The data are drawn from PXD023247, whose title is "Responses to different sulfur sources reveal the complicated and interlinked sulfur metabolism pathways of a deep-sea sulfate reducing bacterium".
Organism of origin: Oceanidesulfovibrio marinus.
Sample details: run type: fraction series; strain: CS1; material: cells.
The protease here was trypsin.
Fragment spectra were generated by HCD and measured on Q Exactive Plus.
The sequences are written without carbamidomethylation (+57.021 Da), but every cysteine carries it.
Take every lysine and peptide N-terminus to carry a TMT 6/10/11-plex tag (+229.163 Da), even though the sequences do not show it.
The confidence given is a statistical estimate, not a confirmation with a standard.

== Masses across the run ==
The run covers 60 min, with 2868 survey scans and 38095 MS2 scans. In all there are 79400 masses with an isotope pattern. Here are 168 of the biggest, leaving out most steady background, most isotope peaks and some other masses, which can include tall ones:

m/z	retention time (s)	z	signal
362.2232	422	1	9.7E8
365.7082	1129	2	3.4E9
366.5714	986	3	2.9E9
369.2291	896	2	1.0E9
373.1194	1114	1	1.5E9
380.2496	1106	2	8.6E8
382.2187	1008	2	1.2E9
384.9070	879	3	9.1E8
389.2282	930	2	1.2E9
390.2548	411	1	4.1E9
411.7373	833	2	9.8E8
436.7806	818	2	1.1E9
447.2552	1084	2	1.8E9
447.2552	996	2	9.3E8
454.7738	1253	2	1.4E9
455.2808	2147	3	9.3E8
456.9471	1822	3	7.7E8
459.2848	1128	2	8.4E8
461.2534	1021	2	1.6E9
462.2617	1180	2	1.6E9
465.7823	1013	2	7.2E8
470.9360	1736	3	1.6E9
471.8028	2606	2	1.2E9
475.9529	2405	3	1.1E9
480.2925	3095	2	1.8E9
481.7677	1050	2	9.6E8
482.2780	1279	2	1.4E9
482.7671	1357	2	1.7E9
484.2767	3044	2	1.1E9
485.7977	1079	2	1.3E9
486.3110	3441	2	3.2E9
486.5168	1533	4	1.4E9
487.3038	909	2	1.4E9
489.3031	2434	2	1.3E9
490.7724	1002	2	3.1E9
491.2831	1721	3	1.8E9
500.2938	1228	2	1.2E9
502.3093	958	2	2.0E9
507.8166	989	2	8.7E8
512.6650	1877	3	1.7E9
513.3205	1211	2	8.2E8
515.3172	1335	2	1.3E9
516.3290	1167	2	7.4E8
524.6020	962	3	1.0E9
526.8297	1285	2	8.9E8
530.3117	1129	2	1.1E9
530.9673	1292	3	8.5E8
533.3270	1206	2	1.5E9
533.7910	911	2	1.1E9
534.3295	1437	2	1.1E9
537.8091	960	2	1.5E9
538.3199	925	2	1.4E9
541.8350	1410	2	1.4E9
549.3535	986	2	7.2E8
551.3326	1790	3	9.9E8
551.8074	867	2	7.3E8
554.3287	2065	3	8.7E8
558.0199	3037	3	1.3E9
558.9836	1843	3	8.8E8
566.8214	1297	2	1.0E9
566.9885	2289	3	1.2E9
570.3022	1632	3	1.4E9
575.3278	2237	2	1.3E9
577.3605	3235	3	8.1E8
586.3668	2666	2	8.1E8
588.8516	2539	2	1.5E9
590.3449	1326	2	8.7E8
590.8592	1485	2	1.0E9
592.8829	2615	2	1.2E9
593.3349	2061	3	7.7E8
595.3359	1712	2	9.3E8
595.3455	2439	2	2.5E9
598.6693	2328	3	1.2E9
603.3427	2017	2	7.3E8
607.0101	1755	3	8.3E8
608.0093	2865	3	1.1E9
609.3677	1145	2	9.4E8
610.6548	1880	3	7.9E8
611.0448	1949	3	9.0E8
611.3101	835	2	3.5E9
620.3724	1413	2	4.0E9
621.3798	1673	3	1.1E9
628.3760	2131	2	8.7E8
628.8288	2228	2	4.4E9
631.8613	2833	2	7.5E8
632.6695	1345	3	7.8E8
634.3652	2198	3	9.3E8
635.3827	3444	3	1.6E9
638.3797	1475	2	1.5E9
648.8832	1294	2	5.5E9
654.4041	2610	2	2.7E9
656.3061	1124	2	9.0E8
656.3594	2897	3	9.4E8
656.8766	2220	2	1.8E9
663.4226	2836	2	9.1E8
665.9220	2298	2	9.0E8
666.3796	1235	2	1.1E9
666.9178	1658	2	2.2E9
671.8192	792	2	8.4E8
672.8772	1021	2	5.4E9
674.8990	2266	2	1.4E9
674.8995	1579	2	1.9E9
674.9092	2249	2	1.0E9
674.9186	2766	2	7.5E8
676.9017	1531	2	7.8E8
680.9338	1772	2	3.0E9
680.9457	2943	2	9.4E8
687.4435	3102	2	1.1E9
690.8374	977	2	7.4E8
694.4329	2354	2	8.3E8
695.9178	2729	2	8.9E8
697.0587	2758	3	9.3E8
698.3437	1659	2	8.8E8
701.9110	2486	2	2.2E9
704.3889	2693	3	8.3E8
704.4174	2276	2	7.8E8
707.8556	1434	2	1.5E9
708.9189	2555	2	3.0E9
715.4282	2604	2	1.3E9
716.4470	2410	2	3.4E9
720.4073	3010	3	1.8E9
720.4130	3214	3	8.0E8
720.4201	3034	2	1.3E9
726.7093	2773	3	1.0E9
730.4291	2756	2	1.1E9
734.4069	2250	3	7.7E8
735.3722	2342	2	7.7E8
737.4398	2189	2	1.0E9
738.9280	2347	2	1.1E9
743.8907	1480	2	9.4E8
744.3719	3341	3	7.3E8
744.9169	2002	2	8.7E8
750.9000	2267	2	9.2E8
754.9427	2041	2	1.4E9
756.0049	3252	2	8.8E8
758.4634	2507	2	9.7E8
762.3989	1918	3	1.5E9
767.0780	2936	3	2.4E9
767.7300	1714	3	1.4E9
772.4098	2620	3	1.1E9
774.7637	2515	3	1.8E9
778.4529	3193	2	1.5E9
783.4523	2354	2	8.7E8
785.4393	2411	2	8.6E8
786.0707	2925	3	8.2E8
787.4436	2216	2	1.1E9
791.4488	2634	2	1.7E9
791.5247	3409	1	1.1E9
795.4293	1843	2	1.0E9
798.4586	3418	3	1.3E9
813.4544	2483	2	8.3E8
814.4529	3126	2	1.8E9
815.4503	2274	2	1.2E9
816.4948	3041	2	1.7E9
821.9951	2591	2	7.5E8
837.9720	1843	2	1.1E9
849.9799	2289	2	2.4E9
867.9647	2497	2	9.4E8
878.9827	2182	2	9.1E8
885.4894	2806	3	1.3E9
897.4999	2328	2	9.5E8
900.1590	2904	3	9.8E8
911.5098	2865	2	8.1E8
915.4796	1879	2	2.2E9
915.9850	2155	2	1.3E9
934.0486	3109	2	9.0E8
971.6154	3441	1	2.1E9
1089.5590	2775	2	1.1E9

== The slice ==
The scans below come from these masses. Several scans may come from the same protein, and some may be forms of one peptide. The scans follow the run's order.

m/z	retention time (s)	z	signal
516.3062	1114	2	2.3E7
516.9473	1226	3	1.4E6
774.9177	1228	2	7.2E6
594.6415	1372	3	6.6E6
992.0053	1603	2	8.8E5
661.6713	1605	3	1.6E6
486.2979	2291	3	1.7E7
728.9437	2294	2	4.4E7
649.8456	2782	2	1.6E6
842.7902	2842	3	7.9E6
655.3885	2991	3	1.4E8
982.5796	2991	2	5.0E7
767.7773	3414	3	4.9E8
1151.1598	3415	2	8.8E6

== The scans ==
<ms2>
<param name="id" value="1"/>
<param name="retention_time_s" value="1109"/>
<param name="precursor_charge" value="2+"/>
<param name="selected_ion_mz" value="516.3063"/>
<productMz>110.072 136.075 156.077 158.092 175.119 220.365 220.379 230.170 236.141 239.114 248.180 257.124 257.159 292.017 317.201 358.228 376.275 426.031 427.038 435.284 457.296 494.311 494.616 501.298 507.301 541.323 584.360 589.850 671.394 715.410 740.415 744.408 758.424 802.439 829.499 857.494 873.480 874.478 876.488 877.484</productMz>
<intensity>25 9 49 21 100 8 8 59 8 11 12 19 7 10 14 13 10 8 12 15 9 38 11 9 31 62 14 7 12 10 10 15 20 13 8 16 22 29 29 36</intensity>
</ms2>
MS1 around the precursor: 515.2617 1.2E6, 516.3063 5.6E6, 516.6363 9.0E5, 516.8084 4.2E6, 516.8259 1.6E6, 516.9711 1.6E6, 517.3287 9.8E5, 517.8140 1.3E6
Labelled peaks:
y1 +R	175.119
y7	715.410
b1 +S	317.201
b4 +GPL	584.360
b5 +S	671.394
b6 +S	758.424
b7 +V	857.494
y1-17	158.092
y2-17	257.159
b6-18	740.415
a7	829.499
parent-18^2	507.301
intact tag	230.170
Match: SGPLSSVR, probability 98%
From: Bifunctional chorismate mutase/prephenate dehydratase (pheA, A0ABX6NGV6)

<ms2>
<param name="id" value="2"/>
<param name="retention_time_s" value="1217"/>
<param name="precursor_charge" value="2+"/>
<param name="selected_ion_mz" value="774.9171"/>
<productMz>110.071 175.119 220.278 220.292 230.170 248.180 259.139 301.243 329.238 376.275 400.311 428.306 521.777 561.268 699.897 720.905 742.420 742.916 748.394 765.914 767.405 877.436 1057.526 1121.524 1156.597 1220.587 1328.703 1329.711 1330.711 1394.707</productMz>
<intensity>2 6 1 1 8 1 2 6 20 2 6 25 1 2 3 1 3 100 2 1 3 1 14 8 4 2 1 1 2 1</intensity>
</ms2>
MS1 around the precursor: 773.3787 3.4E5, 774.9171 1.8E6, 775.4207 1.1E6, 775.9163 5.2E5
Labelled peaks:
y1 +R	175.119
y8	748.394
y9 +E	877.436
y11 +PM[+15.9949]	1121.524
y11^2	561.268
y12 +V	1220.587
b1 +V	329.238
b2 +V	428.306
y2-17	259.139
y11-64	1057.526
y12-64	1156.597
a1	301.243
a2	400.311
parent-64^2	742.916
parent-18^2	765.914
intact tag	230.170
Match: VVPM[+15.9949]ESTAAAATR, probability 85%
From: Bifunctional chorismate mutase/prephenate dehydratase (pheA, A0ABX6NGV6)

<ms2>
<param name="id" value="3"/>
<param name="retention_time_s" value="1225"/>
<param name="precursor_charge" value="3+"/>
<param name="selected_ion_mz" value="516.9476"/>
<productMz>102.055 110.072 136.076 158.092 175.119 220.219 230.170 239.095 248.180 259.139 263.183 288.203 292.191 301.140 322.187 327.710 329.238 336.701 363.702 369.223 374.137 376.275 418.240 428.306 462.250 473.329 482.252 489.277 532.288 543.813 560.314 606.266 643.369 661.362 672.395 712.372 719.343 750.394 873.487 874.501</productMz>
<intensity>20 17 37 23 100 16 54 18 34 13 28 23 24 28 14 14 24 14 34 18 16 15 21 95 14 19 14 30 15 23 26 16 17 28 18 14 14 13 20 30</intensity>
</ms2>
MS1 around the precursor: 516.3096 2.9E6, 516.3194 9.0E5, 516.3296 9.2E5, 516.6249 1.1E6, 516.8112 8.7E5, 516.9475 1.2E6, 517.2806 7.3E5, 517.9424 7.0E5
The same neutral mass as scan 2, at another charge and at about the same time. Shared peaks include scan 2's b1, b2 and y1.
Labelled peaks:
y1 +R	175.119
y4 +AAT	418.240
y5 +A	489.277
y6 +A	560.314
y7 +T	661.362
b1 +V	329.238
b2 +V	428.306
b4 +PM[+15.9949]	672.395
y1-17	158.092
y2-17	259.139
internal PM[+15.9949]E	374.137
E immonium	102.055
intact tag	230.170
Match: VVPM[+15.9949]ESTAAAATR, probability 99%
From: Bifunctional chorismate mutase/prephenate dehydratase (pheA, A0ABX6NGV6)

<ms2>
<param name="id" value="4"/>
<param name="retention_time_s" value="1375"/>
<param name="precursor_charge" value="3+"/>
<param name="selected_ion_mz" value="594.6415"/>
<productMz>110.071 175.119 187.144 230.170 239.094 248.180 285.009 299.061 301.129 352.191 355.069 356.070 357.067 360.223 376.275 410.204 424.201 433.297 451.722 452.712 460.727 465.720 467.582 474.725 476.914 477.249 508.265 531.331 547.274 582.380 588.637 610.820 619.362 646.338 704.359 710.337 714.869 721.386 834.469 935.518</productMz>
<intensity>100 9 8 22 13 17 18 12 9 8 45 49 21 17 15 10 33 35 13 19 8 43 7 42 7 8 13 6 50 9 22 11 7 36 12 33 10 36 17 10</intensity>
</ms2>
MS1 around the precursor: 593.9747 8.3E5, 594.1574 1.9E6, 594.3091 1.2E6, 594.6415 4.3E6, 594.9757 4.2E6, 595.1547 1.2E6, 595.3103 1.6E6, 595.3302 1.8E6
Labelled peaks:
y1 +K	376.275
y2 +G	433.297
y4 +QC	721.386
y5 +I	834.469
y6 +T	935.518
b3 +MAD	547.274
b4 +Y	710.337
b5^2 +H	424.201
b6^2 +T	474.725
y4-17	704.359
b6-18^2	465.720
parent-18^3	588.637
internal YH	301.129
H immonium	110.071
intact tag	230.170
Match: MADYHTIQCGK, probability 99%
From: Type I-E CRISPR-associated protein Cas5/CasD (cas5e, A0ABX6NCV5)

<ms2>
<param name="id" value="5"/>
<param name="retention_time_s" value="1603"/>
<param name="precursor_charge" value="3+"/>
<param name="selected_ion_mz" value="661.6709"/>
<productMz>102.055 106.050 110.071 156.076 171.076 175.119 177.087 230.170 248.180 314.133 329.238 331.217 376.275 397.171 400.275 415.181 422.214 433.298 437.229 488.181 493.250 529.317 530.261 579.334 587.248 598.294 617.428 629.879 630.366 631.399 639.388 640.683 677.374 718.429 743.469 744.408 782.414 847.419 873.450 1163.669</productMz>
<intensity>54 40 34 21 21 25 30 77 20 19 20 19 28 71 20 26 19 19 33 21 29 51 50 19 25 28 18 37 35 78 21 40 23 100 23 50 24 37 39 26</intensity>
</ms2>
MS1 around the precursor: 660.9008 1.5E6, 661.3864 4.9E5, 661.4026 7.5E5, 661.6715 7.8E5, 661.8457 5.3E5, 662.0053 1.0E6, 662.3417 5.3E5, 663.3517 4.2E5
Labelled peaks:
y1 +S	106.050
y2 +A	177.087
y7	598.294
y9 +AI	782.414
b1 +V	329.238
b2 +A	400.275
b3 +E	529.317
b4 +T	630.366
b5 +N	744.408
b6 +E	873.450
b16^2	847.419
E immonium	102.055
H immonium	110.071
intact tag	230.170
Match: VAETNEEGAAAIGHGGLAS, probability 99%
From: Bifunctional chorismate mutase/prephenate dehydratase (pheA, A0ABX6NGV6)

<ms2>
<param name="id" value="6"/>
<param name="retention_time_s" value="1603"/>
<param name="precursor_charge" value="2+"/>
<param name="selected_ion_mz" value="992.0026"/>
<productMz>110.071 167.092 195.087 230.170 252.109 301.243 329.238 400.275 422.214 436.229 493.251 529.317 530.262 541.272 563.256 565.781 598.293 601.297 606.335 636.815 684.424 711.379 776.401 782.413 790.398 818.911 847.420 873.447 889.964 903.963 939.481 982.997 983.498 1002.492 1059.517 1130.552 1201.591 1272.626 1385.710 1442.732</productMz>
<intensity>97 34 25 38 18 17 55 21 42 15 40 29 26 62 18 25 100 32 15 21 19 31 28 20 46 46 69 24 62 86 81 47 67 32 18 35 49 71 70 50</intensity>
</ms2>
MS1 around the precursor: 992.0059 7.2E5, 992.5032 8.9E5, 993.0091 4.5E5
The same neutral mass as scan 5, in a different charge state and at about the same time. The peaks in common include that scan's b1, b2, b3, b6, b16^2, y7 and y9.
Labelled peaks:
y6	541.272
y7 +G	598.293
y8 +I	711.379
y9 +A	782.413
b1 +V	329.238
b2 +A	400.275
b3 +E	529.317
b6 +TNE	873.447
b7 +E	1002.492
b8 +G	1059.517
b9 +A	1130.552
b10 +A	1201.591
b11 +A	1272.626
b12 +I	1385.710
b13 +G	1442.732
b14^2 +H	790.398
b15^2 +G	818.911
b16^2 +G	847.420
b17^2 +L	903.963
b18^2 +A	939.481
a1	301.243
parent-18^2	982.997
internal GH-28	167.092
internal GH	195.087
internal GHG	252.109
H immonium	110.071
intact tag	230.170
parent-18^2 13C	983.498
Match: VAETNEEGAAAIGHGGLAS, probability 99%
From: Bifunctional chorismate mutase/prephenate dehydratase (pheA, A0ABX6NGV6)

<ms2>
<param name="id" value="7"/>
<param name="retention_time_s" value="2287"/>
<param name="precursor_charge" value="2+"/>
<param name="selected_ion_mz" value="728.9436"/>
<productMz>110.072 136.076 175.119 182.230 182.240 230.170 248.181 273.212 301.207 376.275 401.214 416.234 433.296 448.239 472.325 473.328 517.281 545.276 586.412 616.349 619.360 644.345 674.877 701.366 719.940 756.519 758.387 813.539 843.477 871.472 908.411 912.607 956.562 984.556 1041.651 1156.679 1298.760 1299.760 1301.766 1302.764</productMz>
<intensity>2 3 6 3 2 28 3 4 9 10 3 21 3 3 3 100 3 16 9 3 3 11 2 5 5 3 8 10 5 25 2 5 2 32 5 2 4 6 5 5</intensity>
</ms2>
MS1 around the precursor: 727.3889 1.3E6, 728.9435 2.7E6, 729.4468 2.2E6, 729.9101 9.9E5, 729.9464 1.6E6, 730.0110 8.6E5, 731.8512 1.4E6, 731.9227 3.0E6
Labelled peaks:
y1 +K	376.275
y2 +P	473.328
y3 +I	586.412
y5 +GL	756.519
y6 +G	813.539
y7 +V	912.607
y8 +E	1041.651
y9 +D	1156.679
b1 +A	301.207
b2 +D	416.234
b3 +E	545.276
b4 +V	644.345
b5 +G	701.366
b6 +G	758.387
b7 +L	871.472
b8 +I	984.556
a1	273.212
a3	517.281
a4	616.349
a7	843.477
a8	956.562
parent-18^2	719.940
intact tag	230.170
Match: ADEVGGLIPK, probability 99%
From: Type I-E CRISPR-associated protein Cas5/CasD (cas5e, A0ABX6NCV5)

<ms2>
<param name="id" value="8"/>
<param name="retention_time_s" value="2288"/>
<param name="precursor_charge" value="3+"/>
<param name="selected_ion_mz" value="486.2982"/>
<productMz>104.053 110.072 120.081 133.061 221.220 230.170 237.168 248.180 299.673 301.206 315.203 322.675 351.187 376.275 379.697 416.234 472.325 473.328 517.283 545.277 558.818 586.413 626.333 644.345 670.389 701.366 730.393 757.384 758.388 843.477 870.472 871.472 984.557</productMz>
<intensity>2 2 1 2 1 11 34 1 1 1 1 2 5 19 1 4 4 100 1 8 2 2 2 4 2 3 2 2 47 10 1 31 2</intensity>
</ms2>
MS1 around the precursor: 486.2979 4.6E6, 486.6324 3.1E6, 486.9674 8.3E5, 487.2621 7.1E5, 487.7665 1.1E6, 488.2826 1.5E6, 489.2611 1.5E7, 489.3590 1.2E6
The same neutral mass as scan 7, in a different charge state and at about the same time. Recurring here: scan 7's b4, b5, b6, b7, b8, y1, y2 and y3.
Labelled peaks:
y1 +K	376.275
y2 +P	473.328
y2^2	237.168
y3 +I	586.413
b1 +A	301.206
b2 +D	416.234
b3 +E	545.277
b4 +V	644.345
b5 +G	701.366
b6 +G	758.388
b7 +L	871.472
b8 +I	984.557
b4-18	626.333
a3	517.283
a6	730.393
a7	843.477
intact tag	230.170
Match: ADEVGGLIPK, probability 99%
From: Type I-E CRISPR-associated protein Cas5/CasD (cas5e, A0ABX6NCV5)

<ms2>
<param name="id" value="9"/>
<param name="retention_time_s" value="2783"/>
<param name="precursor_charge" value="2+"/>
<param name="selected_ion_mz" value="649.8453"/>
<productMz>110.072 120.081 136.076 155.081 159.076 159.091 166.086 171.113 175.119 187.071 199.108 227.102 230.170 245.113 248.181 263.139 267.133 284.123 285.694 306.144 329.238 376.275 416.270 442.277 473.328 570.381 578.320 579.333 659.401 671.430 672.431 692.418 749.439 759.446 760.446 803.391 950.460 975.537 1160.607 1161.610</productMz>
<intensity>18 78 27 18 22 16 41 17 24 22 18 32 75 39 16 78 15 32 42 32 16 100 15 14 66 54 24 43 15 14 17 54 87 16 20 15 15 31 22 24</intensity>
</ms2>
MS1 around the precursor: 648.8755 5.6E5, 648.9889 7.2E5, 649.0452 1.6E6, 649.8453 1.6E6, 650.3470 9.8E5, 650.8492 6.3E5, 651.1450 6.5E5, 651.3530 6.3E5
Labelled peaks:
y1 +F	166.086
y2 +T	267.133
b1 +V	329.238
b2 +S	416.270
b3 +Y	579.333
b4 +L	692.418
b5 +G	749.439
b7 +PE	975.537
y3-18	306.144
internal GPE	284.123
F immonium	120.081
Y immonium	136.076
intact tag	230.170
Match: VSYLGPEGTF, probability 99%
From: Bifunctional chorismate mutase/prephenate dehydratase (pheA, A0ABX6NGV6)

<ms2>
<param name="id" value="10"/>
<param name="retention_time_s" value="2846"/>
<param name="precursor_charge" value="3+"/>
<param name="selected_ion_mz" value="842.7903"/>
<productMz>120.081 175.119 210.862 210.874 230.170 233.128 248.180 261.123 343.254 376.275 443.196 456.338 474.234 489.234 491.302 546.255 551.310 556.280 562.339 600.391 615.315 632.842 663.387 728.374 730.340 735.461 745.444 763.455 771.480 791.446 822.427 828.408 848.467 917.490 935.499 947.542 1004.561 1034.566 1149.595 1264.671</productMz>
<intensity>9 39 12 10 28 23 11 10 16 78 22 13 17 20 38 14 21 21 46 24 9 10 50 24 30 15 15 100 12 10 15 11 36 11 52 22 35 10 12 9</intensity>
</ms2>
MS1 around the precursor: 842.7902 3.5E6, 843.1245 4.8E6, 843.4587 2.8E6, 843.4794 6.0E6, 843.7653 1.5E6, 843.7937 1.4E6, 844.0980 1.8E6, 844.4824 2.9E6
Labelled peaks:
y1 +K	376.275
y2 +D	491.302
y3 +A	562.339
y4 +T	663.387
y5 +Q	791.446
y6 +G	848.467
y7 +S	935.499
y8 +V	1034.566
y9 +D	1149.595
b1 +I	343.254
b2 +L	456.338
b4 +GS	600.391
b5 +Y	763.455
b7 +PS	947.542
b8 +G	1004.561
b10 +PY	1264.671
y7-18	917.490
b5-18	745.444
a5	735.461
internal YP-28	233.128
internal YP	261.123
internal PYLD	489.234
internal PSGPYL	615.315
intact tag	230.170
Match: ILGSYPSGPYLDVSGQTADK, probability 99%
From: Bifunctional chorismate mutase/prephenate dehydratase (pheA, A0ABX6NGV6)

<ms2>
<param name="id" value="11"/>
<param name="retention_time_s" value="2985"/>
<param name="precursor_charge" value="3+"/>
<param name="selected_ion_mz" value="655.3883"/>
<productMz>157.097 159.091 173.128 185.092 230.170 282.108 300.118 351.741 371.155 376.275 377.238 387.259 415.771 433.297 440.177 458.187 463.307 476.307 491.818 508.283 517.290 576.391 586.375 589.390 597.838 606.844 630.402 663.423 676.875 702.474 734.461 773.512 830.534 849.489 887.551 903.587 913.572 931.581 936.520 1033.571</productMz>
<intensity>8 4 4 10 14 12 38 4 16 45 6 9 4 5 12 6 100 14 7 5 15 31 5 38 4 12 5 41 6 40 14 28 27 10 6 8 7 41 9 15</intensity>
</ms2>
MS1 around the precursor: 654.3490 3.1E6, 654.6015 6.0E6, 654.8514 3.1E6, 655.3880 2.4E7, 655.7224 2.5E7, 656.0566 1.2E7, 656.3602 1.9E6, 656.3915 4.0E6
Labelled peaks:
y1 +K	376.275
y2 +S	463.307
y3 +L	576.391
y4 +S	663.423
y5 +A	734.461
y6 +D	849.489
y7 +S	936.520
y8 +P	1033.571
y8^2	517.290
b1 +F	377.238
b2 +V	476.307
b3 +L	589.390
b4 +I	702.474
b5 +A	773.512
b6 +G	830.534
b7 +T	931.581
y8-18^2	508.283
b7-18	913.572
a7	903.587
internal PS-28	157.097
internal PS	185.092
internal PSD-18	282.108
internal PSD	300.118
internal PSDA	371.155
internal PSDAS	458.187
intact tag	230.170
Match: FVLIAGTPSDASLSK, probability 99%
From: Bifunctional chorismate mutase/prephenate dehydratase (pheA, A0ABX6NGV6)

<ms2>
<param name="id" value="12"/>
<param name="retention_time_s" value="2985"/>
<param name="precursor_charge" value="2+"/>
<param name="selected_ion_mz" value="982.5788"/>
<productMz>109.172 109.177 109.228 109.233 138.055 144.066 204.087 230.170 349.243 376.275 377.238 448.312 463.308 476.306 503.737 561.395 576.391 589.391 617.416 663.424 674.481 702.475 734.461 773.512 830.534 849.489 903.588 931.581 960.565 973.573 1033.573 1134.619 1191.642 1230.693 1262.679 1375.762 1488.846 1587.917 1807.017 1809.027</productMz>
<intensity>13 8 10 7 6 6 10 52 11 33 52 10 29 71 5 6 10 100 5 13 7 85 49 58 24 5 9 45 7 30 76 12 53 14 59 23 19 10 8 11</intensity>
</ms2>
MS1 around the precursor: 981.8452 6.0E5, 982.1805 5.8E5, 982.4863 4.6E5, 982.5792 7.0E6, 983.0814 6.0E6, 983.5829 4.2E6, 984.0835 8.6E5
The same neutral mass as scan 11, in a different charge state and at about the same time. Recurring here: that scan's b7, y1, y2, y3, y4, y5, y6 and y8.
Labelled peaks:
y1 +K	376.275
y2 +S	463.308
y3 +L	576.391
y4 +S	663.424
y5 +A	734.461
y6 +D	849.489
y8 +PS	1033.573
y9 +T	1134.619
y10 +G	1191.642
y11 +A	1262.679
y12 +I	1375.762
y13 +L	1488.846
y14 +V	1587.917
b1 +F	377.238
b2 +V	476.306
b3 +L	589.391
b4 +I	702.475
b5 +A	773.512
b6 +G	830.534
b7 +T	931.581
b10 +PSD	1230.693
a1	349.243
a2	448.312
a3	561.395
a4	674.481
a7	903.588
parent-18^2	973.573
intact tag	230.170
Match: FVLIAGTPSDASLSK, probability 99%
From: Bifunctional chorismate mutase/prephenate dehydratase (pheA, A0ABX6NGV6)

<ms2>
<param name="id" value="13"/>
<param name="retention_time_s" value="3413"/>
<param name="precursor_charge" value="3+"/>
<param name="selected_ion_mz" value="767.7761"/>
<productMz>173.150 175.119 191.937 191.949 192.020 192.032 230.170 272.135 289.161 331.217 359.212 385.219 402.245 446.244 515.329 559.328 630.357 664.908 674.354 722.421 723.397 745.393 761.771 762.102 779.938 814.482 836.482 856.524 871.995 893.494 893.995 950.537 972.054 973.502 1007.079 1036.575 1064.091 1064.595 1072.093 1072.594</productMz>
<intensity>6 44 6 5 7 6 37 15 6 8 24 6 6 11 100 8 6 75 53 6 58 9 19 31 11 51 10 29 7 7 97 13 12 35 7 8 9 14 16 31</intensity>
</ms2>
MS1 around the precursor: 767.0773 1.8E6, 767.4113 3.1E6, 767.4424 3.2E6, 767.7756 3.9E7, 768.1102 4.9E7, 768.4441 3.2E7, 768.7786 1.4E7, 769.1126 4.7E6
Labelled peaks:
y1 +R	175.119
y2 +N	289.161
y3 +L	402.245
y4 +I	515.329
y5 +D	630.357
y7 +LL	856.524
y9^2 +KD	664.908
y10^2 +D	722.421
y12^2 +AL	814.482
y13^2 +D	871.995
y15^2 +SI	972.054
b1 +E	359.212
b2 +S	446.244
b3 +I	559.328
b4 +D	674.354
b5 +A	745.393
b7 +LD	973.502
b9^2 +KD	723.397
b10^2 +L	779.938
b11^2 +L	836.482
b12^2 +D	893.995
b13^2 +I	950.537
b14^2 +L	1007.079
b15^2 +N	1064.091
y2-17	272.135
y3-17	385.219
a1	331.217
parent-18^3	761.771
parent-17^3	762.102
intact tag	230.170
b15^2 13C	1064.595
Match: ESIDALDKDLLDILNR, probability 99%
From: Bifunctional chorismate mutase/prephenate dehydratase (pheA, A0ABX6NGV6)

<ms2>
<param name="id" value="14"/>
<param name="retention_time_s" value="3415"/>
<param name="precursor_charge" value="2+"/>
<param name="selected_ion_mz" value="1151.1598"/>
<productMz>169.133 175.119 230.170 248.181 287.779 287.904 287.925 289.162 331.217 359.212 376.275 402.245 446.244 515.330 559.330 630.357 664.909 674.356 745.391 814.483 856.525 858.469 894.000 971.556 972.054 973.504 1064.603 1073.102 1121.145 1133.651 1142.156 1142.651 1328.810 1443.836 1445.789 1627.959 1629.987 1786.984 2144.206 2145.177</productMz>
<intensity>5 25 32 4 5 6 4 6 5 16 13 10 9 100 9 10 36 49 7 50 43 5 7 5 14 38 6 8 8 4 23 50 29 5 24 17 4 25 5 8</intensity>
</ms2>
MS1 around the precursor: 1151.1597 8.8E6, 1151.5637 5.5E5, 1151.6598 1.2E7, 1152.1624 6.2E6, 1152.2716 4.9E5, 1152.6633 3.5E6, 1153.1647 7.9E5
The same neutral mass as scan 13, in a different charge state and at about the same time. Recurring here: scan 13's y2, y3, y4, y5, y7, y9^2, y12^2 and y15^2.
Labelled peaks:
y1 +R	175.119
y2 +N	289.162
y3 +L	402.245
y4 +I	515.330
y5 +D	630.357
y7 +LL	856.525
y8 +D	971.556
y9 +K	1328.810
y9^2	664.909
y10 +D	1443.836
y12 +AL	1627.959
y12^2	814.483
y15^2 +SID	972.054
b1 +E	359.212
b2 +S	446.244
b3 +I	559.330
b4 +D	674.356
b5 +A	745.391
b7 +LD	973.504
b9 +KD	1445.789
b12 +LLD	1786.984
b12^2	894.000
a1	331.217
parent-18^2	1142.156
parent-17^2	1142.651
intact tag	230.170
Match: ESIDALDKDLLDILNR, probability 99%
From: Bifunctional chorismate mutase/prephenate dehydratase (pheA, A0ABX6NGV6)

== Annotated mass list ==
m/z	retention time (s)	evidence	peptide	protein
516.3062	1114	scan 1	SGPLSSVR	pheA
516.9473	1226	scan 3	VVPM[+15.9949]ESTAAAATR	pheA
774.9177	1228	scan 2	VVPM[+15.9949]ESTAAAATR	pheA
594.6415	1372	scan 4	MADYHTIQCGK	cas5e
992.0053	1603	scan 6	VAETNEEGAAAIGHGGLAS	pheA
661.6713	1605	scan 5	VAETNEEGAAAIGHGGLAS	pheA
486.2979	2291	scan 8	ADEVGGLIPK	cas5e
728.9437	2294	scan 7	ADEVGGLIPK	cas5e
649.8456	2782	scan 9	VSYLGPEGTF	pheA
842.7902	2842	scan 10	ILGSYPSGPYLDVSGQTADK	pheA
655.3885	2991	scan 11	FVLIAGTPSDASLSK	pheA
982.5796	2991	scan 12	FVLIAGTPSDASLSK	pheA
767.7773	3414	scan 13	ESIDALDKDLLDILNR	pheA
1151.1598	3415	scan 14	ESIDALDKDLLDILNR	pheA

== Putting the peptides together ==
- Scans 1, 2, 3, 5, 6, 9, 10, 11, 12, 13 and 14: 7 peptides of Bifunctional chorismate mutase/prephenate dehydratase (pheA, A0ABX6NGV6). These scans cover residues 27-42, 107-116, 194-201, 226-257, 278-292 and 371-390 of its 394 residues.
- Scans 4, 7 and 8: 2 peptides of Type I-E CRISPR-associated protein Cas5/CasD (cas5e, A0ABX6NCV5). These scans cover residues 74-84 and 95-104 of its 245 residues.